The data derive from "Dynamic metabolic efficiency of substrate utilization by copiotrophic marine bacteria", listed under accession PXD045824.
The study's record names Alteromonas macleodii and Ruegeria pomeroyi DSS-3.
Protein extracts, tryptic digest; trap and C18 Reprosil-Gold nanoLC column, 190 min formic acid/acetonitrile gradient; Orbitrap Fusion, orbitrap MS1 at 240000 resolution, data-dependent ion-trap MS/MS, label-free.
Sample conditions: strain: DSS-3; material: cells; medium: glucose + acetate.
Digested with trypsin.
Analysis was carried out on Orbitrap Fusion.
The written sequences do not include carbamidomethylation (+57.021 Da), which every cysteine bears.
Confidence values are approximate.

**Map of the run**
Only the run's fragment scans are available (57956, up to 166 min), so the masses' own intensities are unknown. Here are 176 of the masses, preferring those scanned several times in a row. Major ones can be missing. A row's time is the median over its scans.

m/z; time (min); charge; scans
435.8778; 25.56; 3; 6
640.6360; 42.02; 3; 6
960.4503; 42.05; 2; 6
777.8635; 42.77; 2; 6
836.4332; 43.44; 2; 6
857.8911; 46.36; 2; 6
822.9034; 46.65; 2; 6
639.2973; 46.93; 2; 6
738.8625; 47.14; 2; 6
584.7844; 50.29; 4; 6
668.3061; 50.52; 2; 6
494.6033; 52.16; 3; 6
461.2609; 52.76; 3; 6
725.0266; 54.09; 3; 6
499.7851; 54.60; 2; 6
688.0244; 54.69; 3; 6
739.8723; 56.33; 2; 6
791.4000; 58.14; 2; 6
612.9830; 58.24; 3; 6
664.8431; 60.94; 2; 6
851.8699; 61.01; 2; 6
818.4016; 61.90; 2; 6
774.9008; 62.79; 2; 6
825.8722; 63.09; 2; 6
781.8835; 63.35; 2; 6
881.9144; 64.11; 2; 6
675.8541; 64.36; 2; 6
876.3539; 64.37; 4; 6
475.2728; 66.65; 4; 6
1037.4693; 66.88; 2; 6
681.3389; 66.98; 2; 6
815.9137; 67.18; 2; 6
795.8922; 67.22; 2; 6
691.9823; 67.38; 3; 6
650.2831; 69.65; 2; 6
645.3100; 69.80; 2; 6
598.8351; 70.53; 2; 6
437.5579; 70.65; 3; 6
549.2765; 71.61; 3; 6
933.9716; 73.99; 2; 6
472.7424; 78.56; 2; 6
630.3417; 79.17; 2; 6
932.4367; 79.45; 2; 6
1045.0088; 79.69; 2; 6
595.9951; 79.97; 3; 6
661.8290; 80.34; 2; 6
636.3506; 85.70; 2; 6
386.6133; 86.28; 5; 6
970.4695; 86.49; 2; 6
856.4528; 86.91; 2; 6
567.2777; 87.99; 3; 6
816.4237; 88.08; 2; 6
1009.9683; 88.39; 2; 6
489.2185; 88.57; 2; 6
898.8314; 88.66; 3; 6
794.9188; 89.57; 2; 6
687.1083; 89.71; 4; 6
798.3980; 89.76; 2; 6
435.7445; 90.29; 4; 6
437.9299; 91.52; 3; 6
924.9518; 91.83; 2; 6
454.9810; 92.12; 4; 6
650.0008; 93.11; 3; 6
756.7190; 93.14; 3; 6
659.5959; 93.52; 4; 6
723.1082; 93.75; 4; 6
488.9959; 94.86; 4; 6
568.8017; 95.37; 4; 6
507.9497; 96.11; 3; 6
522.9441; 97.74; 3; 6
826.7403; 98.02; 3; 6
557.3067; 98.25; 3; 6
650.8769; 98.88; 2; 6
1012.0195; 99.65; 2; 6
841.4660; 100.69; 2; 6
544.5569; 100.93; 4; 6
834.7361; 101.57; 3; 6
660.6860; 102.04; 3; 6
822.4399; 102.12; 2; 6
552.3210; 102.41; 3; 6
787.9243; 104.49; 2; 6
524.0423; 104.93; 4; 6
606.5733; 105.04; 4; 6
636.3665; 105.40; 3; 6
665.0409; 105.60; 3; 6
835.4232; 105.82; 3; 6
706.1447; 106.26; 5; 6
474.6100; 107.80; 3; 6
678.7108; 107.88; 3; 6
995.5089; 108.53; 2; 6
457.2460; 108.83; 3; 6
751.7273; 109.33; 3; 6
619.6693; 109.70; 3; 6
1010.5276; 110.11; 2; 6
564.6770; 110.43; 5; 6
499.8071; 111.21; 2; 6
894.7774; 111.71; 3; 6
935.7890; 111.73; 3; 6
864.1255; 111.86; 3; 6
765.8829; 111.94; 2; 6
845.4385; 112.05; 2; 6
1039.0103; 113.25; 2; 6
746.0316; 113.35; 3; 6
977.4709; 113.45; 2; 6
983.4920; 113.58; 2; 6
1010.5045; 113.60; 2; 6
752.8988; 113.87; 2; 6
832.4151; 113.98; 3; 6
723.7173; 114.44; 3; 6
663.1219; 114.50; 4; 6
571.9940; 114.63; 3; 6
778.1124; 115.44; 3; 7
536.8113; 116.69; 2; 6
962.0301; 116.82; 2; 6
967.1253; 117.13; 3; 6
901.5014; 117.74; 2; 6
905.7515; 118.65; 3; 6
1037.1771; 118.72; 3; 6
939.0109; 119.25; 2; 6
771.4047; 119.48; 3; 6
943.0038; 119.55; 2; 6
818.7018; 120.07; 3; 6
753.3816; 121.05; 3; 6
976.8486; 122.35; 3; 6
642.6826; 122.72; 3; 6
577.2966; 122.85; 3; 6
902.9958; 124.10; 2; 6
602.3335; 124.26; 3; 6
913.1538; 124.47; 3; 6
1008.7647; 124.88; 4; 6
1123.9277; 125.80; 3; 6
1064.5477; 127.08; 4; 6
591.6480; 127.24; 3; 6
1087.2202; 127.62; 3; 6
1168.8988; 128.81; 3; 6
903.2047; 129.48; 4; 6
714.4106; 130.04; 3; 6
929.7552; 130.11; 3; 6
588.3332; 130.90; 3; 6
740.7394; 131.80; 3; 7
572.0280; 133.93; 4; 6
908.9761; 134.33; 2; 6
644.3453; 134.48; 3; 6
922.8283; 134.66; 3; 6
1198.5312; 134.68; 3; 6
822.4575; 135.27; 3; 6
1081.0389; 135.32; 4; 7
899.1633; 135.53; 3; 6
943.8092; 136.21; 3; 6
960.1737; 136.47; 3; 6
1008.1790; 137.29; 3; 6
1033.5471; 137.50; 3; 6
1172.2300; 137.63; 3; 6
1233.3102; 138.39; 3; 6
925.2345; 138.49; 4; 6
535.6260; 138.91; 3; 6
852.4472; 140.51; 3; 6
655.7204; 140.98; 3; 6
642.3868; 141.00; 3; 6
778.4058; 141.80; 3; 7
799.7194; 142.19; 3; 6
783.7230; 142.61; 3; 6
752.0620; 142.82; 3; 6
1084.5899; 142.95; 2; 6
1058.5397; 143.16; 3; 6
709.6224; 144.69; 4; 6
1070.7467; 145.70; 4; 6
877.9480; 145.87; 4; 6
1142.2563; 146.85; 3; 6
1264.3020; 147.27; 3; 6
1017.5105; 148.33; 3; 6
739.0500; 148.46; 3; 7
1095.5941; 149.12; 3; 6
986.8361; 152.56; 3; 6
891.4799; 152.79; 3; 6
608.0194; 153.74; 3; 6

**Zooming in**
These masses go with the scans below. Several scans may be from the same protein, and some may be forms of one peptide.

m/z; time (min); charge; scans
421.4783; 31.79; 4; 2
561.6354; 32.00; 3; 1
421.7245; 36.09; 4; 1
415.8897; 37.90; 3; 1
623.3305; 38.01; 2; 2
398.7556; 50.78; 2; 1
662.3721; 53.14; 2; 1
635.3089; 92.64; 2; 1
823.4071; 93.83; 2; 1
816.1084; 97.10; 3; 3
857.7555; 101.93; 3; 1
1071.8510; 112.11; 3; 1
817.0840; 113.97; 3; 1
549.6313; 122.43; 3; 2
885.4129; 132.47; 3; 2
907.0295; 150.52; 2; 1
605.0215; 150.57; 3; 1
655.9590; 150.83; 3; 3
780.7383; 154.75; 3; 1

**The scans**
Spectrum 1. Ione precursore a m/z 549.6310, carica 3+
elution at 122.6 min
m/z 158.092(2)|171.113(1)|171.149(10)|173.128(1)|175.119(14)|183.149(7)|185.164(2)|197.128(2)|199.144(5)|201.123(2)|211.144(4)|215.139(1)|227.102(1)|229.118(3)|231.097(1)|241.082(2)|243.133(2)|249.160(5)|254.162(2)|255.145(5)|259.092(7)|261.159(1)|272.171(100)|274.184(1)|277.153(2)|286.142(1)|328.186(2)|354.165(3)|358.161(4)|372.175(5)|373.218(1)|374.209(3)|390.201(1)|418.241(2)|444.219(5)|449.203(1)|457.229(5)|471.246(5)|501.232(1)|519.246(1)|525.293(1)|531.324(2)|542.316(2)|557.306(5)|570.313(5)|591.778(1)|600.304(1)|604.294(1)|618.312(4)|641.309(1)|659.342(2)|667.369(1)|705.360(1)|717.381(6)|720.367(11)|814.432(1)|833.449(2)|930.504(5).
Marked peaks:
272.171  y2
175.119  y1
720.367  y6
171.149  a2
183.149  PI-CO internal
259.092  EE internal
717.381  b6
570.313  b5
249.160  IY-CO internal
557.306  y5
255.145  y2-NH3
372.175  EEL internal
199.144  b2
930.504  y8
444.219  y4
471.246  VEEL internal
457.229  b4
358.161  VEE internal
211.144  PI internal
374.209  PIY internal
229.118  VE internal
354.165  EEL-H2O internal
254.162  y2-H2O
243.133  EL internal
158.092  y1-NH3
328.186  b3
277.153  IY internal
241.082  EE-H2O internal
659.342  PIYLGD internal
201.123  VE-CO internal
833.449  y7
542.316  a5
171.113  LG internal
215.139  EL-CO internal
231.097  EE-CO internal
519.246  EELF internal
449.203  YLGD internal
390.201  ELF internal
814.432  b7
261.159  LF internal
Best match: VVEELFPIYLGDPR (secure)

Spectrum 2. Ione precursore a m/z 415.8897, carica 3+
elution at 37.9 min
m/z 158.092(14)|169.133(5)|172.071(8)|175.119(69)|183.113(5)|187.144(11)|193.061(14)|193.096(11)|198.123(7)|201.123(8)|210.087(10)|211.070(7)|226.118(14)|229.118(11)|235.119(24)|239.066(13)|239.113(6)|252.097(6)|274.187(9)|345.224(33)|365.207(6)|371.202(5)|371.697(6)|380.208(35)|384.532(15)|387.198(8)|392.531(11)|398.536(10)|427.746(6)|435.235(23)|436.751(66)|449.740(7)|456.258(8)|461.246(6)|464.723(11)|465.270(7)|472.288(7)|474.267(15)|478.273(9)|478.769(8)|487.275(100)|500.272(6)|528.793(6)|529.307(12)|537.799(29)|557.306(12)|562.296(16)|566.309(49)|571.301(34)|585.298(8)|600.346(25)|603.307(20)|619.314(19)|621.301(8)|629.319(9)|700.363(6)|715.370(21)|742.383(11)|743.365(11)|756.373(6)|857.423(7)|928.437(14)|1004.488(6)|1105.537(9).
Marked peaks:
487.275  y8++
175.119  y1
436.751  y7++
566.309  y10++
380.208  y6++
345.224  y3
537.799  y9++
603.307  y5
474.267  y4
158.092  y1-NH3
557.306  y10-H2O++
742.383  y6-NH3
274.187  y2
478.273  y8-H2O++
585.298  y5-H2O
456.258  y4-H2O
172.071  b2
472.288  TTLR internal
528.793  y9-H2O++
427.746  y7-H2O++
371.697  y6-NH3++
371.202  y6-H2O++
Best match: NGTTLREEAVR (secure)
Likely interfering peptide: VPQPHTFTHGTSAQR (4+, m/z 416.71): y4 461.246, y5 562.296, y6 619.314, y7 756.373, y8 857.423, y9 1004.488, y10 1105.537

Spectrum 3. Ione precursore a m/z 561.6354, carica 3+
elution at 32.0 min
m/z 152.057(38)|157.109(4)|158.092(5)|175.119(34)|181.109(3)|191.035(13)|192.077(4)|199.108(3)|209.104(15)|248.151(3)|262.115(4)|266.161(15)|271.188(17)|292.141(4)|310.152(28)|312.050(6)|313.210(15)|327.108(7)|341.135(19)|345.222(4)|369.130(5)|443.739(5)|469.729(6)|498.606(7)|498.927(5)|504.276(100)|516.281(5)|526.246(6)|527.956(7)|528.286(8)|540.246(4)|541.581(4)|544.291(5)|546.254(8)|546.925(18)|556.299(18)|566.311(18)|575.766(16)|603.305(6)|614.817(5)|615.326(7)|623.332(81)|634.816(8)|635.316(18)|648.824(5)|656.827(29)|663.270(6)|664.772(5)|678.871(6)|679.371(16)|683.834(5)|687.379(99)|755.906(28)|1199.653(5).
Compared with scan 2, this peptide measures about 437.24 Da heavier. Shared peaks include that scan's y1, y3, y5 and y10++.
Marked peaks:
504.276  y13+++
687.379  y12++
623.332  y11++
175.119  y1
755.906  y13++
310.152  b3
566.311  y10++
528.286  y14+++ isotope
527.956  y14+++
603.305  y5
678.871  y12-NH3++
158.092  y1-NH3
614.817  y11-NH3++
345.222  y3
292.141  b3-H2O
157.109  y1-H2O
Best match: TAHKNGTTLREEAVR (secure)

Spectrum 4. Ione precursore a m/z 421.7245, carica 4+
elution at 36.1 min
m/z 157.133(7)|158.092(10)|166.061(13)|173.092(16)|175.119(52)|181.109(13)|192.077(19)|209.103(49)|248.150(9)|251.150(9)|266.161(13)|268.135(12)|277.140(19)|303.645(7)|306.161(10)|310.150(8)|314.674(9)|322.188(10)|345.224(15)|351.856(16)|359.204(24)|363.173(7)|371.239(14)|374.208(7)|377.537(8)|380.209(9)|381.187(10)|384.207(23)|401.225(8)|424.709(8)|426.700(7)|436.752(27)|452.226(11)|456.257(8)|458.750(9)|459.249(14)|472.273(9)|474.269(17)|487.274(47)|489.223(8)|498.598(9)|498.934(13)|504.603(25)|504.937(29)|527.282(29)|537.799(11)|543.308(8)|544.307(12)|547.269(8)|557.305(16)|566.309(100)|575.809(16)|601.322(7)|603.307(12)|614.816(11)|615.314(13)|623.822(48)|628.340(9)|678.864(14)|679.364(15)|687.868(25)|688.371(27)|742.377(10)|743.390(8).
Relative to scan 3, the neutral mass is about 0.98 Da heavier. Recurring here: scan 3's b3, y1, y3, y5 and y10++. Moved by the same mass, divided by the ion's charge: that scan's y11++ to 623.822, y12++ to 687.868, y13+++ to 504.603.
Marked peaks:
566.309  y10++
175.119  y1
209.103  AH internal
623.822  y11++
487.274  y8++
504.937  y13+++ isotope
436.752  y7++
688.371  y12++ isotope
687.868  y12++
504.603  y13+++
277.140  b5++
474.269  y4
557.305  y10-H2O++
173.092  b2
679.364  y12-H2O++ isotope
345.224  y3
678.864  y12-H2O++
371.239  TLR internal
181.109  AH-CO internal
615.314  y11-NH3++
266.161  HK internal
603.307  y5
268.135  b5-H2O++
452.226  AHKN[+0.9840] internal
537.799  y9++
614.816  y11-H2O++
381.187  HKN[+0.9840] internal
158.092  y1-NH3
742.377  y6-NH3
380.209  y6++
456.257  y4-H2O
310.150  b3
Best match: TAHKN[+0.9840]GTTLREEAVR (secure)

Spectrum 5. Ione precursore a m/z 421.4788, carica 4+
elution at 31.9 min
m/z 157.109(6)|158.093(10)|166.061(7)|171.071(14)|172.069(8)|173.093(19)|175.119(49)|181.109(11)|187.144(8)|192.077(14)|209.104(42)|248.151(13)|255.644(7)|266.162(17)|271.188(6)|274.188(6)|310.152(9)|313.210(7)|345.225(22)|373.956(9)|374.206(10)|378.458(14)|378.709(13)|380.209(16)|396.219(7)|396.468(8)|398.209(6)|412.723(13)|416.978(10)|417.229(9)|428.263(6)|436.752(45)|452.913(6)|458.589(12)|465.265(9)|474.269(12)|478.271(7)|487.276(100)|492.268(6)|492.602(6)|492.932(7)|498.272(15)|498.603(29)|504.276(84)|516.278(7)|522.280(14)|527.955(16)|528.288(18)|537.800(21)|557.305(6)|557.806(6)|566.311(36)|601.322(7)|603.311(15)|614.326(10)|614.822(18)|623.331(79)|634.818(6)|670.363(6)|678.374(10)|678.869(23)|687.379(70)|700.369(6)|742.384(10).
Same neutral mass as scan 3, at another charge and at about the same time. The peaks in common include that scan's y1, y3, y5, y10++, y11++, y12++, y13+++ and y14+++.
Marked peaks:
487.276  y8++
504.276  y13+++
623.331  y11++
687.379  y12++
175.119  y1
436.752  y7++
209.104  AH internal
566.311  y10++
678.869  y12-NH3++
345.225  y3
537.800  y9++
173.093  b2
614.822  y11-NH3++
528.288  y14+++ isotope
266.162  HK internal
527.955  y14+++
380.209  y6++
603.311  y5
378.458  y13++++
378.709  y13++++ isotope
474.269  y4
458.589  y12+++
181.109  AH-CO internal
742.384  y6-NH3
614.326  y11-H2O++
416.978  p-H2O++++
158.093  y1-NH3
678.374  y12-H2O++
417.229  p-H2O++++ isotope
310.152  b3
396.468  y14++++ isotope
396.219  y14++++
478.271  y8-H2O++
157.109  y1-H2O
274.188  y2
557.806  y10-H2O++ isotope
557.305  y10-H2O++
Best match: TAHKNGTTLREEAVR (secure)

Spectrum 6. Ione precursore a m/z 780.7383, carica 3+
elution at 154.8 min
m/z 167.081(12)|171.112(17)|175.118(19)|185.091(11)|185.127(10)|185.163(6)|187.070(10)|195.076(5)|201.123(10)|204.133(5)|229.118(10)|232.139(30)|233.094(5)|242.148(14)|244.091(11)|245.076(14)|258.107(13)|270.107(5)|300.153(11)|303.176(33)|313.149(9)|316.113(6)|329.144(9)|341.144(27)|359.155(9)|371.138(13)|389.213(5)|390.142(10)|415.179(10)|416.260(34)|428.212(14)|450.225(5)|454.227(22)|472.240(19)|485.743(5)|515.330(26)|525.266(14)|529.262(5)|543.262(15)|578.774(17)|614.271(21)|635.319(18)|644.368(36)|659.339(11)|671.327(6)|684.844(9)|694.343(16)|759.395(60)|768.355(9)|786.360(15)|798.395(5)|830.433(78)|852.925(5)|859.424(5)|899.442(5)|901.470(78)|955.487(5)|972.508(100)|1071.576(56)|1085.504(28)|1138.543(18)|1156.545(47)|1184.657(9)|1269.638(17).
Marked peaks:
972.508  y10
830.433  y8
901.470  y9
759.395  y7
1071.576  y11
1156.545  b12
644.368  y6
416.260  y4
303.176  y3
232.139  y2
1085.504  b11
341.144  b4-H2O
515.330  y5
454.227  b5-H2O
472.240  b5
175.118  y1
1269.638  b13
171.112  VA internal
786.360  b8
525.266  b6-H2O
245.076  DE internal
242.148  GAL internal
428.212  LAQD internal
258.107  ADA internal
300.153  DLA internal
244.091  QD internal
187.070  AD internal
201.123  DL-CO internal
415.179  DLAD internal
185.127  AL internal
229.118  DL internal
1184.657  y12
359.155  b4
329.144  AAAD internal
768.355  b8-H2O
316.113  ADE internal
671.327  b7
899.442  b9
270.107  b3-H2O
955.487  y10-NH3
Best match: ETGALAQDLADAIVAAADEVIAGR (secure)

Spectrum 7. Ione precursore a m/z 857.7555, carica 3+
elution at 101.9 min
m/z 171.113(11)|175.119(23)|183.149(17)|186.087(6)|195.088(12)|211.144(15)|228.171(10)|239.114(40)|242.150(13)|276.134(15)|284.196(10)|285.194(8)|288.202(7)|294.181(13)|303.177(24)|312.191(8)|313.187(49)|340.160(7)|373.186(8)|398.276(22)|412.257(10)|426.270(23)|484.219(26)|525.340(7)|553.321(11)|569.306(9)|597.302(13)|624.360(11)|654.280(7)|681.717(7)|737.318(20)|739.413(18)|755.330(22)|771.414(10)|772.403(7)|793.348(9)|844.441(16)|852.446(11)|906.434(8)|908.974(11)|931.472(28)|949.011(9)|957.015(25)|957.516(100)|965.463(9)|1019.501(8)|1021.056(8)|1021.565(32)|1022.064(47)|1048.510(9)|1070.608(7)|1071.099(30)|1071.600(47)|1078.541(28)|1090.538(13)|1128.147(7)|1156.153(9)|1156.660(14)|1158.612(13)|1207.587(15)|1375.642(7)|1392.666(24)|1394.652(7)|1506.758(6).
Marked peaks:
239.114  b2
1078.541  y9
931.472  y8
1392.666  y12
175.119  y1
755.330  b7
737.318  b7-H2O
844.441  y7
1207.587  y10
294.181  TPL-H2O internal
553.321  y4
908.974  y16++
624.360  y5
1048.510  b10-H2O
965.463  b9
312.191  TPL internal
288.202  y2
654.280  b6
1375.642  y12-NH3
340.160  b3
Best match: THTQDATPLTLGQEFSGYAHQIR (secure)

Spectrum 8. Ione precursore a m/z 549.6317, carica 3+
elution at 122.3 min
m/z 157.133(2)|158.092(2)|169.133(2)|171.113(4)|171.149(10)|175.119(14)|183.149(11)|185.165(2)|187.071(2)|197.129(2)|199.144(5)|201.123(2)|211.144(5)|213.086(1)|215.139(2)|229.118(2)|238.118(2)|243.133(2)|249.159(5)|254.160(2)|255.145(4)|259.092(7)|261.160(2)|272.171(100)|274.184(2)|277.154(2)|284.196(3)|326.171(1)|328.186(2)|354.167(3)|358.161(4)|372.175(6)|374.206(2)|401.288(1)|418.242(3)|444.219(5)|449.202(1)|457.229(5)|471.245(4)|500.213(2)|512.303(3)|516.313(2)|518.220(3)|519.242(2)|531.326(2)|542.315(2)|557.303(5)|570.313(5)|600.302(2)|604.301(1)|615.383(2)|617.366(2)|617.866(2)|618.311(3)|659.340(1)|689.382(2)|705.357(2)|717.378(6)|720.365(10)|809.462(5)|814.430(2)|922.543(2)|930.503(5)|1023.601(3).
The same precursor as scan 1 and at about the same time. Recurring here: that scan's b6, b7, y1, y2, y4, y5, y6 and y8.
Marked peaks:
272.171  y2
175.119  y1
183.149  PI-CO internal
171.149  a2
720.365  y6
259.092  EE internal
717.378  b6
372.175  EEL internal
557.303  y5
570.313  b5
249.159  IY-CO internal
457.229  b4
211.144  PI internal
444.219  y4
199.144  b2
930.503  y8
171.113  LG internal
255.145  y2-NH3
358.161  VEE internal
471.245  VEEL internal
354.167  EEL-H2O internal
374.206  PIY internal
277.154  IY internal
229.118  VE internal
243.133  EL internal
215.139  EL-CO internal
201.123  VE-CO internal
158.092  y1-NH3
519.242  EELF internal
254.160  y2-H2O
328.186  b3
542.315  a5
261.160  LF internal
689.382  a6
814.430  b7
659.340  PIYLGD internal
449.202  YLGD internal
213.086  DP internal
Best match: VVEELFPIYLGDPR (secure)

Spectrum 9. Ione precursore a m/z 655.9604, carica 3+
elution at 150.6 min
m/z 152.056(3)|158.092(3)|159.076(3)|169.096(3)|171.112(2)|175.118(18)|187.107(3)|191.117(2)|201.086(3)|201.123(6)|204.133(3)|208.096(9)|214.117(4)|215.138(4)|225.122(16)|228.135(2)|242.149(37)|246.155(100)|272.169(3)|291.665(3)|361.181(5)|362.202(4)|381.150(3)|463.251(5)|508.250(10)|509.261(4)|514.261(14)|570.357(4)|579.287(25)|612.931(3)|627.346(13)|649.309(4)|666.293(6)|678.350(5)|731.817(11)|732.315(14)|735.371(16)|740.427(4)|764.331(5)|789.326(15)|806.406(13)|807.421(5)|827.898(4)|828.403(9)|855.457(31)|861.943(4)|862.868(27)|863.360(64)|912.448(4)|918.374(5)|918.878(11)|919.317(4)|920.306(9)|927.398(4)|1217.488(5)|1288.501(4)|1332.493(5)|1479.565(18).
Marked peaks: -
Best match: unidentified

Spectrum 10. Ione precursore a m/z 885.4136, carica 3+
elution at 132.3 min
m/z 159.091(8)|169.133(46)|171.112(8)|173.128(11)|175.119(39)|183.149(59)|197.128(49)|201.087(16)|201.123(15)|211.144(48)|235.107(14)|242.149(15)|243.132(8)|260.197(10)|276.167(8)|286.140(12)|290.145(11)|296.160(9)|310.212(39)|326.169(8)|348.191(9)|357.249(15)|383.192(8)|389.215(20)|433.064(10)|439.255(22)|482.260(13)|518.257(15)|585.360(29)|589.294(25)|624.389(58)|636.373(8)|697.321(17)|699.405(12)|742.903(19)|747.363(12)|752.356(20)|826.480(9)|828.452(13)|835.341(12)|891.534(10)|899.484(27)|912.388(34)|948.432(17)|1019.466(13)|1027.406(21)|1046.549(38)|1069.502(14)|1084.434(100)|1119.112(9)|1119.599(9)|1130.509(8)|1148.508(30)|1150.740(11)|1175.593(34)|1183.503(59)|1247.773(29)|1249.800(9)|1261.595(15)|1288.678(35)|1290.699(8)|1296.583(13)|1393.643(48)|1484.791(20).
Marked peaks:
1084.434  y9
1183.503  y10
1393.643  y12
175.119  y1
310.212  PIV internal
912.388  y7
1148.508  b11
589.294  y5
1027.406  y8
752.356  y6
389.215  b4
948.432  b9
697.321  y12++
242.149  b3
1261.595  b12
518.257  y4
1296.583  y11
1019.466  b10
835.341  b8
290.145  y2
348.191  LFS internal
1130.509  b11-H2O
Best match: AGLFSDDEIAELPIVGDCYAEVDR (secure)
Likely interfering peptide: DGLPVLEFAENPDILK (2+, m/z 885.47): y2 260.197, b3 286.140, b4 383.192, b5 482.260, y5 585.360, y6 699.405, y8 899.484, y9 1046.549, y10 1175.593, y11 1288.678, y13 1484.791

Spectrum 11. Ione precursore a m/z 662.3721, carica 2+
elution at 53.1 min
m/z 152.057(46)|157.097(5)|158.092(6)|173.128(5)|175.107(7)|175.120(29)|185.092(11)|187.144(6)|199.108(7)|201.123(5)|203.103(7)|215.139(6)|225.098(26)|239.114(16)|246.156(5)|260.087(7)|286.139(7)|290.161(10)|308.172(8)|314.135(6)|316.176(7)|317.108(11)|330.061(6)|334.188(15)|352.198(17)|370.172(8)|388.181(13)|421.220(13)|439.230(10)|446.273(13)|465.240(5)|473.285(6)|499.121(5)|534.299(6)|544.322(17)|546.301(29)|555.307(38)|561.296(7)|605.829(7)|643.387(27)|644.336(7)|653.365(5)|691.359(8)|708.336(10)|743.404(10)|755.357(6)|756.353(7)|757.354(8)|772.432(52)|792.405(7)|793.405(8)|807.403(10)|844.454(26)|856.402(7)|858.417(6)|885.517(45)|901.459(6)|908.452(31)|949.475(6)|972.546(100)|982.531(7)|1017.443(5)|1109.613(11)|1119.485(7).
Marked peaks:
972.546  y9
772.432  y7
885.517  y8
555.307  y10++
546.301  y10-H2O++
175.120  y1
643.387  y6
225.098  HS internal
352.198  b3
544.322  y5
239.114  TH internal
334.188  b3-H2O
421.220  b4-H2O
1109.613  y10
439.230  b4
605.829  y11++
215.139  b2
534.299  b5-H2O
187.144  a2
473.285  y4
158.092  y1-NH3
653.365  p-H2O++
173.128  SI-CO internal
246.156  y2
201.123  SI internal
Best match: LTHSIEVAQVAR (secure)

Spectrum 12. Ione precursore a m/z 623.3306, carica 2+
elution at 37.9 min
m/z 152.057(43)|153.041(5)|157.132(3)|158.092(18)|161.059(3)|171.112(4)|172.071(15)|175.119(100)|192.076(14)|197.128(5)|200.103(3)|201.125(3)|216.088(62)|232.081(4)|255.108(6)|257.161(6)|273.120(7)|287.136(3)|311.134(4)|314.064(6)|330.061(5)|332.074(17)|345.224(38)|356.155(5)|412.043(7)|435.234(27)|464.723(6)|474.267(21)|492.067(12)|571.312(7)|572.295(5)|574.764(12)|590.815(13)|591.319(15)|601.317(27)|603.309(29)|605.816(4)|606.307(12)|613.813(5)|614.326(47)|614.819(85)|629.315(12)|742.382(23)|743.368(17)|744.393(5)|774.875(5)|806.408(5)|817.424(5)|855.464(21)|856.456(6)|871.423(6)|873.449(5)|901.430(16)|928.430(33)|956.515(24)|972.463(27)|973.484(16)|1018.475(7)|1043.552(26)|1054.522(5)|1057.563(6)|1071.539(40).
The same neutral mass as scan 2, in a different charge state and at about the same time. Recurring here: scan 2's b2, y1, y3, y4 and y5.
Marked peaks:
175.119  y1
614.819  p-NH3++
614.326  p-H2O++
1071.539  b10
345.224  y3
603.309  y5
1043.552  a10
956.515  y8-NH3
742.382  y6-NH3
474.267  y4
855.464  y7-NH3
158.092  y1-NH3
901.430  b8
172.071  b2
273.120  b3
255.108  b3-H2O
257.161  y2-NH3
1057.563  y9-NH3
356.155  b4-H2O
1054.522  b10-NH3
171.112  AV internal
Best match: NGTTLREEAVR (secure)

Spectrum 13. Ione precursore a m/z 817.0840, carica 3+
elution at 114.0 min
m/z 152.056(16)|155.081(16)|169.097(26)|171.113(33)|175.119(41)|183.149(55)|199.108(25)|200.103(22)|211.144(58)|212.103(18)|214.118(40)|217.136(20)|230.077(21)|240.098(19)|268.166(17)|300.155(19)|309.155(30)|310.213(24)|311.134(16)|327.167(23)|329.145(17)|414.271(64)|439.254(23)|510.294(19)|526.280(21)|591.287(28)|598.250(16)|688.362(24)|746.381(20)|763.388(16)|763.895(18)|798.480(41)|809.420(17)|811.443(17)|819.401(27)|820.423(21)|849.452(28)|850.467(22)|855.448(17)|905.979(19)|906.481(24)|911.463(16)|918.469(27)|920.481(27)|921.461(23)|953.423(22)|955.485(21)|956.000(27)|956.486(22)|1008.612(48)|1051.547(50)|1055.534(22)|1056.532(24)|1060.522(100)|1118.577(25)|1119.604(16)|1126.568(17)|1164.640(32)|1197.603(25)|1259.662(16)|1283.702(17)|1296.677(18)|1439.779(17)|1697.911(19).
Marked peaks:
214.118  b2
918.469  y9
819.401  y8
1197.603  y12
1118.577  y22++
1056.532  y10 isotope
688.362  y7
906.481  b9-H2O
1055.534  y10
955.485  y19++
1296.677  y13
763.895  y15++ isotope
1126.568  y11
855.448  y17++
911.463  y18-NH3++
763.388  y15++
Best match: VNPTQAEALTQVAAHVMGNDAAIK (probable)
Likely interfering peptide: LGTTALKPGAEGADAIVPLVEAKPIMQPFGDR (4+, m/z 816.44): b2 171.113, y1 175.119, y5 591.287, y9 1060.522, y11 1259.662, y15 1697.911

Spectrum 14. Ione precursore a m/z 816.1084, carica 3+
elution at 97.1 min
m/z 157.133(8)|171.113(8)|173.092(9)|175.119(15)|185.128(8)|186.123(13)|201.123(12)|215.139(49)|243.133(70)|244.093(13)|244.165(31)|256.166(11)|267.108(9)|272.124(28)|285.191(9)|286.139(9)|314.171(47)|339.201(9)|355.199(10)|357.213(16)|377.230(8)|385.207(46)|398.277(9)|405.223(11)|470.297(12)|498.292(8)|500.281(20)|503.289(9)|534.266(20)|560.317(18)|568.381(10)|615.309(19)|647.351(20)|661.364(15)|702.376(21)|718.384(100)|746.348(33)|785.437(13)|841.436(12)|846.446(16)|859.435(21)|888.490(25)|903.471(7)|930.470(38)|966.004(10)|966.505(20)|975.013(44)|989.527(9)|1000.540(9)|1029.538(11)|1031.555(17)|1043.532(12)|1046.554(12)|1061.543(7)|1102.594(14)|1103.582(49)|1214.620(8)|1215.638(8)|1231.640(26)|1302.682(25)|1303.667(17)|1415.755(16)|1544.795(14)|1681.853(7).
Marked peaks:
718.384  y7
243.133  b2
215.139  a2
1103.582  y12
314.171  b3
385.207  b4
975.013  y20++
272.124  EAA internal
1231.640  y13
888.490  y9
1302.682  y14
534.266  PGIHE internal
647.351  PGIHEL internal
966.505  y20-NH3++
560.317  y5
1031.555  b10
357.213  a4
1415.755  y15
661.364  y6
175.119  y1
1102.594  y23++
1544.795  y16
1046.554  y11
841.436  y17++
470.297  a5
405.223  PGIH internal
1029.538  y11-NH3
256.166  AAL internal
966.004  y20-H2O++
989.527  y10
267.108  HE internal
503.289  y4
339.201  ALPG internal
173.092  TA internal
1214.620  y13-NH3
185.128  AL internal
157.133  AL-CO internal
171.113  GI internal
498.292  b5
1681.853  y17
Best match: IEAALPGIHELAQGGTAVGTGLNTR (secure)

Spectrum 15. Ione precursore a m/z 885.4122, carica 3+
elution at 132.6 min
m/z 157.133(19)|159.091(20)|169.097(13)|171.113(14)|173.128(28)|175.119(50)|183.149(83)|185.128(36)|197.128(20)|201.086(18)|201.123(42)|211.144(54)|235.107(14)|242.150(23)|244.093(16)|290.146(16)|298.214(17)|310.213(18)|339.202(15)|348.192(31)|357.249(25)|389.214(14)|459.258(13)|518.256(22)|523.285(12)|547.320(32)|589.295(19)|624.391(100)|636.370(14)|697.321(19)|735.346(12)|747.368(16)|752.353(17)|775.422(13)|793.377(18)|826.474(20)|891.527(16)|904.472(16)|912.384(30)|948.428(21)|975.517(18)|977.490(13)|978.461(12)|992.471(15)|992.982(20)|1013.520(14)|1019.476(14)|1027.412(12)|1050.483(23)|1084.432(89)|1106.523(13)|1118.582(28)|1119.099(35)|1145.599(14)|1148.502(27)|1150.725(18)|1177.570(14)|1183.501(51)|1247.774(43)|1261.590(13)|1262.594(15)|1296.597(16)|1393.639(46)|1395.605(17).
Same precursor as scan 10 and at about the same time. Recurring here: that scan's y6, y7, y8, y9, y10, y11, y12 and y12++.
Marked peaks:
1084.432  y9
1183.501  y10
175.119  y1
1393.639  y12
348.192  LFS internal
912.384  y7
1148.502  b11
242.150  b3
518.256  y4
948.428  b9
589.295  y5
697.321  y12++
310.213  PIV internal
752.353  y6
1296.597  y11
290.146  y2
1262.594  b12 isotope
1019.476  b10
389.214  b4
1261.590  b12
1027.412  y8
Best match: AGLFSDDEIAELPIVGDCYAEVDR (secure)

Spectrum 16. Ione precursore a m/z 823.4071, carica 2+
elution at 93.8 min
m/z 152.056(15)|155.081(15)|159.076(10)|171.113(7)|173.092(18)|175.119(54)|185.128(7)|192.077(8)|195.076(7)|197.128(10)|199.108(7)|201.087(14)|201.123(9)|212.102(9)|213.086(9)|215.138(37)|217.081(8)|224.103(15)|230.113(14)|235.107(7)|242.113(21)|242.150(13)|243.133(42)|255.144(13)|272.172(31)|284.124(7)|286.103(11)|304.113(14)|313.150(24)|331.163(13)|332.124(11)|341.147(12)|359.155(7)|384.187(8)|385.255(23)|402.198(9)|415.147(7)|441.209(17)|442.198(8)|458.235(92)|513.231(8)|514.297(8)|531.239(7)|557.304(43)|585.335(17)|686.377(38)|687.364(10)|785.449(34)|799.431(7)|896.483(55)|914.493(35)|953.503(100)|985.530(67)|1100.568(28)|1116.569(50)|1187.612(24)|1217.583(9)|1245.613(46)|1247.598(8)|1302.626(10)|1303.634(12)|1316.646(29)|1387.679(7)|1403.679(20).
Marked peaks:
953.503  y9
458.235  y4
896.483  y8
175.119  y1
557.304  y5
243.133  b2
215.138  a2
1100.568  y10
1187.612  y11
1403.679  y13
441.209  y4-NH3
304.113  TDS internal
1303.634  y12 isotope
286.103  TDS-H2O internal
1302.626  y12
284.124  PAD internal
799.431  y7
Best match: IETDSFGPLEVPADR (secure)
Likely interfering peptide: ATSAAEMAEVTAEIPR (2+, m/z 823.91): b2 173.092, y2 272.172, b4 331.163, y3 385.255, b5 402.198, y4 514.297, b6 531.239, y5 585.335, y7 785.449, y8 914.493, y9 985.530, y10 1116.569, y11 1245.613, y12 1316.646, y13 1387.679

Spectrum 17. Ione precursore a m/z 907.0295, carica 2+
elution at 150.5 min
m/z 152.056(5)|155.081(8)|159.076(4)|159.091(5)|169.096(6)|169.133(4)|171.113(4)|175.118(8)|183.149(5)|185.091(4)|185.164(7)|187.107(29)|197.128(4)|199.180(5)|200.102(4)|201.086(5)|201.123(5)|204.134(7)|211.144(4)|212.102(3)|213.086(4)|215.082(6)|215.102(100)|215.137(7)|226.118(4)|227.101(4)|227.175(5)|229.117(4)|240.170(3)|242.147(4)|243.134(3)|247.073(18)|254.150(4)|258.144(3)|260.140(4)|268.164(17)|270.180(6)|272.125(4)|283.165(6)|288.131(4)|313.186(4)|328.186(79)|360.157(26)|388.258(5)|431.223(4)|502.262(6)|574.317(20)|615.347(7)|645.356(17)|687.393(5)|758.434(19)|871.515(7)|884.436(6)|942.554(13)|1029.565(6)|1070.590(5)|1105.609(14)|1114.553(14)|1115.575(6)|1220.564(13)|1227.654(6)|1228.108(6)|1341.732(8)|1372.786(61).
Marked peaks:
215.102  b2
328.186  b3
1372.786  y13
187.107  a2
574.317  y5
758.434  y7
645.356  y6
268.164  LPG internal
1105.609  y10
942.554  y9
155.081  PG internal
871.515  y8
215.137  LE-CO internal
615.347  PGLYAL internal
502.262  PGLYA internal
199.180  LL-CO internal
227.175  LL internal
183.149  LP-CO internal
242.147  LAG internal
431.223  PGLY internal
171.113  GL internal
211.144  LP internal
243.134  LE internal
258.144  y2-NH3
Best match: DVLLPGLYALLAGLEQK (secure)

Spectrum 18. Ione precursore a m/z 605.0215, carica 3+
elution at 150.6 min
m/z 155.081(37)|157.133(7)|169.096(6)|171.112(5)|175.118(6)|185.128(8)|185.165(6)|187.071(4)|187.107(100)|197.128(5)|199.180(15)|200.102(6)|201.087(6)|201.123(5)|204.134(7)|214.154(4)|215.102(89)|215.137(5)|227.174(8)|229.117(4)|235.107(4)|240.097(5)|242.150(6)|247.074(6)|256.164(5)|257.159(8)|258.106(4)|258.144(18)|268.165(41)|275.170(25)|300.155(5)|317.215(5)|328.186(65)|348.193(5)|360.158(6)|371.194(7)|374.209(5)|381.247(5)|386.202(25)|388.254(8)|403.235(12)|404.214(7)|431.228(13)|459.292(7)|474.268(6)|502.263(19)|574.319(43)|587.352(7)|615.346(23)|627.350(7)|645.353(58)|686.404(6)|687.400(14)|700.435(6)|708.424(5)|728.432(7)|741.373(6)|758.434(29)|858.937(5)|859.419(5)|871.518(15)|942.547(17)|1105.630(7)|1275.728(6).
The same neutral mass as scan 17, at another charge and at about the same time. Recurring here: that scan's b2, b3, y5, y6, y7, y8 and y10.
Marked peaks:
187.107  a2
215.102  b2
328.186  b3
645.353  y6
574.319  y5
268.165  LPG internal
155.081  PG internal
758.434  y7
275.170  y2
386.202  y3-H2O
615.346  PGLYAL internal
502.263  PGLYA internal
258.144  y2-NH3
871.518  y8
199.180  LL-CO internal
431.228  PGLY internal
227.174  LL internal
185.128  AL internal
257.159  y2-H2O
404.214  y3
157.133  AL-CO internal
1105.630  y10
371.194  LEQ internal
627.350  y6-H2O
242.150  LAG internal
1275.728  y12
381.247  LLPG internal
240.097  EQ-H2O internal
348.193  LYA internal
171.112  GL internal
300.155  GLE internal
708.424  b7
258.106  EQ internal
235.107  YA internal
Best match: DVLLPGLYALLAGLEQK (secure)

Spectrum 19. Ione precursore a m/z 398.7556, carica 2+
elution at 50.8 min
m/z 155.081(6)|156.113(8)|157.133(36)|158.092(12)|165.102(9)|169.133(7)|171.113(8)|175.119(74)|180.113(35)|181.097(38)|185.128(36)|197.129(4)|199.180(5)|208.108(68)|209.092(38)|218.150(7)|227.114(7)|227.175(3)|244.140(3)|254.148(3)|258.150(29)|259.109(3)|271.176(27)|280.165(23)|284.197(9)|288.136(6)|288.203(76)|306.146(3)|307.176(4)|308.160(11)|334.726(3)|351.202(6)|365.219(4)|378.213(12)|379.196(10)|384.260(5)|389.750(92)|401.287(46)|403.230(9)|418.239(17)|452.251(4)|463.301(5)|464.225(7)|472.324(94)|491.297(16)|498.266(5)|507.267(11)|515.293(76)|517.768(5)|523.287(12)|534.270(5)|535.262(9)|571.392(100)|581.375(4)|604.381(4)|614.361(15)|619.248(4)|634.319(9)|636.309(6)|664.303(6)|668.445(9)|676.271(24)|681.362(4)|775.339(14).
Marked peaks:
571.392  y5
472.324  y4
389.750  p-H2O++
288.203  y2
175.119  y1
208.108  b2-H2O
401.287  y3
209.092  b2-NH3
271.176  y2-NH3
491.297  b5-H2O
378.213  b4-H2O
158.092  y1-NH3
308.160  b3-NH3
379.196  b4-NH3
668.445  y6
171.113  VA internal
169.133  PV-CO internal
199.180  II-CO internal
384.260  y3-NH3
307.176  b3-H2O
604.381  b6-H2O
197.129  PV internal
334.726  y6++
227.175  II internal
Best match: QPVAIIR (secure)
Likely interfering peptide: AIVPGVSR (2+, m/z 399.75): b2 185.128, b3 284.197, y4 418.239, y5 515.293, y6 614.361

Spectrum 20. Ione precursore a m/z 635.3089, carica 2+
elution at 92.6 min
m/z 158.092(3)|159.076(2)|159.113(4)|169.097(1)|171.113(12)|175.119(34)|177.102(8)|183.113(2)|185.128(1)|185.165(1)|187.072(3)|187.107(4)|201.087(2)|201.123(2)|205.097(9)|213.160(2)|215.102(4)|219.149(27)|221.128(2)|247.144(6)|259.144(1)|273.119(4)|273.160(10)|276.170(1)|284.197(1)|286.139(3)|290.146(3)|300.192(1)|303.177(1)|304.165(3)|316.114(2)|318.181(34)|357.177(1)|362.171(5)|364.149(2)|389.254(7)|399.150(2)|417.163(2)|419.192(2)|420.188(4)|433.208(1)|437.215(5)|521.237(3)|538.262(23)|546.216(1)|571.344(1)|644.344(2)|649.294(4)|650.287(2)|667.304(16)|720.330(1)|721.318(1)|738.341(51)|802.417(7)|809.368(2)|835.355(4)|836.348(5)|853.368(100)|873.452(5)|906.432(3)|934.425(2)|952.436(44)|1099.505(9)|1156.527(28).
Marked peaks:
853.368  y7
738.341  y6
952.436  y8
175.119  y1
318.181  b3
1156.527  y10
219.149  FV-CO internal
538.262  y4
667.304  y5
171.113  b2
1099.505  y9
205.097  GF internal
177.102  GF-CO internal
247.144  FV internal
437.215  y3
362.171  FVD internal
836.348  y7-NH3
420.188  y3-NH3
835.355  y7-H2O
273.119  y2-NH3
187.107  VD-CO internal
649.294  y5-H2O
215.102  VD internal
304.165  GFV internal
290.146  y2
521.237  y4-NH3
286.139  VDA internal
158.092  y1-NH3
187.072  DA internal
316.114  DAE internal
419.192  GFVD internal
417.163  DAET internal
934.425  y8-H2O
159.076  DA-CO internal
364.149  TFD internal
201.087  AE internal
720.330  y6-H2O
721.318  y6-NH3
433.208  FVDA internal
Best match: LGFVDAETFDR (secure)

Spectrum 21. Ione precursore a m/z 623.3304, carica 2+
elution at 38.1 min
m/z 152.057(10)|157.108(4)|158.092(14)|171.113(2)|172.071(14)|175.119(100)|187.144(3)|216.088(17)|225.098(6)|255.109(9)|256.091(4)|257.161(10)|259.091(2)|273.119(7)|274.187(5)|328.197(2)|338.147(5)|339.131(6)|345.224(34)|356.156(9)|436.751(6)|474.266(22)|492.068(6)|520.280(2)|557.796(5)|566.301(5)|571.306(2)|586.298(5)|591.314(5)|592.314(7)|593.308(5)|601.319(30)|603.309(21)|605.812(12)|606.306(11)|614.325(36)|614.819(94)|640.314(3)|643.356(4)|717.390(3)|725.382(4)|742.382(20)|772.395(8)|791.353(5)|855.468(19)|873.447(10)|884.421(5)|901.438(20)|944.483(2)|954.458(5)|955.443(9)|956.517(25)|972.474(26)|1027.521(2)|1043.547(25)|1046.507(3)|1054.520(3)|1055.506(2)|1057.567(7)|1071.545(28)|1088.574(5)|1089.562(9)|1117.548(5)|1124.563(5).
The same precursor as scan 12 and at about the same time. Recurring here: scan 12's b2, b3, b8, b10, y1, y3, y4 and y5.
Marked peaks:
175.119  y1
614.819  p-NH3++
614.325  p-H2O++
345.224  y3
1071.545  b10
972.474  b9
1043.547  a10
956.517  y8-NH3
474.266  y4
603.309  y5
742.382  y6-NH3
901.438  b8
855.468  y7-NH3
172.071  b2
158.092  y1-NH3
257.161  y2-NH3
873.447  a8
356.156  b4-H2O
955.443  b9-NH3
255.109  b3-H2O
772.395  b7
1057.567  y9-NH3
273.119  b3
436.751  y7++
954.458  b9-H2O
274.187  y2
557.796  y10-NH3++
256.091  b3-NH3
157.108  y1-H2O
643.356  b6
1054.520  b10-NH3
944.483  a9
171.113  AV internal
328.197  y3-NH3
259.091  EE internal
Best match: NGTTLREEAVR (secure)

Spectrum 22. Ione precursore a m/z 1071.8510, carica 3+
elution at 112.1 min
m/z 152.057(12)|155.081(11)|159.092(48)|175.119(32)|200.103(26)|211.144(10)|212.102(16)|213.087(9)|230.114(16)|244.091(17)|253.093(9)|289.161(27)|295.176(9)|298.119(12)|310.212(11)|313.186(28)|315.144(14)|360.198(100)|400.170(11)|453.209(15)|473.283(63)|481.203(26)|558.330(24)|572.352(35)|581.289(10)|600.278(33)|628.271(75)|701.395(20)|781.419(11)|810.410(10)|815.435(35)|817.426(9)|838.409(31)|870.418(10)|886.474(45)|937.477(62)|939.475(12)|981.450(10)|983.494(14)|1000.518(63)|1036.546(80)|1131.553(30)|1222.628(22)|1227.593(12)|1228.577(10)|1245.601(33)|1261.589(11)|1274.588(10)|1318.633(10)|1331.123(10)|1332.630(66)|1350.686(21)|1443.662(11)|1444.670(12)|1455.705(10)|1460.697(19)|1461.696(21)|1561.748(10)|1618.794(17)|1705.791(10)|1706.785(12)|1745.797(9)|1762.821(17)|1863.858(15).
Marked peaks:
360.198  y3
1036.546  b9
628.271  b5
1332.630  y12
1000.518  y9
473.283  y4
937.477  b8
159.092  imm W
886.474  y8
815.435  y7
572.352  y5
1245.601  y11
600.278  a5
175.119  y1
838.409  b7
1131.553  y10
289.161  y2
481.203  b4
1222.628  b10
1461.696  y13 isotope
1350.686  b11
701.395  y6
1460.697  y13
1762.821  y17
244.091  NE internal
230.114  QT internal
212.102  QT-H2O internal
1863.858  y18
453.209  a4
315.144  WQ internal
983.494  y9-NH3
1444.670  y13-NH3 isotope
1706.785  y16 isotope
1227.593  y11-H2O
1443.662  y13-NH3
310.212  PLV internal
810.410  a7
1705.791  y16
1228.577  y11-NH3
211.144  PL internal
1561.748  y14
253.093  DH internal
1745.797  y17-NH3
Best match: LDDHFPLVVWQTGSGTQSNMNANEVIANR (secure)

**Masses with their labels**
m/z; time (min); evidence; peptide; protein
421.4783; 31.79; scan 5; TAHKNGTTLREEAVR; fumC
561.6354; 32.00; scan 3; TAHKNGTTLREEAVR; fumC
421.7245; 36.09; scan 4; TAHKN[+0.9840]GTTLREEAVR; fumC
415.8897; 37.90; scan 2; NGTTLREEAVR; fumC
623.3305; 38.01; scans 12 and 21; NGTTLREEAVR; fumC
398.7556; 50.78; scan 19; QPVAIIR; fumC
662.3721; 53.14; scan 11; LTHSIEVAQVAR; Deoxyguanosinetriphosphate triphosphohydrolase-like protein (Q5LQI5)
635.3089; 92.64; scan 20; LGFVDAETFDR; fumC
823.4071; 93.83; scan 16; IETDSFGPLEVPADR; fumC
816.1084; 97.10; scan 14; IEAALPGIHELAQGGTAVGTGLNTR; fumC
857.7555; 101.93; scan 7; THTQDATPLTLGQEFSGYAHQIR; fumC
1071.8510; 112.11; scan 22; LDDHFPLVVWQTGSGTQSNMNANEVIANR; fumC
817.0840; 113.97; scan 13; VNPTQAEALTQVAAHVMGNDAAIK; fumC
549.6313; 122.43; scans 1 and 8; VVEELFPIYLGDPR; Deoxyguanosinetriphosphate triphosphohydrolase-like protein (Q5LQI5)
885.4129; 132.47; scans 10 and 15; AGLFSDDEIAELPIVGDCYAEVDR; Deoxyguanosinetriphosphate triphosphohydrolase-like protein (Q5LQI5)
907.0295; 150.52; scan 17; DVLLPGLYALLAGLEQK; fumC
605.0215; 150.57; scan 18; DVLLPGLYALLAGLEQK; fumC
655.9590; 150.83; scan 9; unlabelled; -
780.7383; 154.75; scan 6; ETGALAQDLADAIVAAADEVIAGR; fumC

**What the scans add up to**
- Scans 1, 8, 10, 11 and 15: 3 peptides of Deoxyguanosinetriphosphate triphosphohydrolase-like protein (SPO2505, Q5LQI5). These scans cover residues 64-75, 209-232 and 322-335 of its 385 residues.
- Scans 2, 3, 4, 5, 6, 7, 12, 13, 14, 16, 17, 18, 19, 20, 21 and 22: 11 peptides of Fumarate hydratase class II (fumC, Q5LS64). These scans cover residues 6-20, 40-46, 61-113, 158-174, 187-209, 215-239, 325-348 and 427-452 of its 464 residues.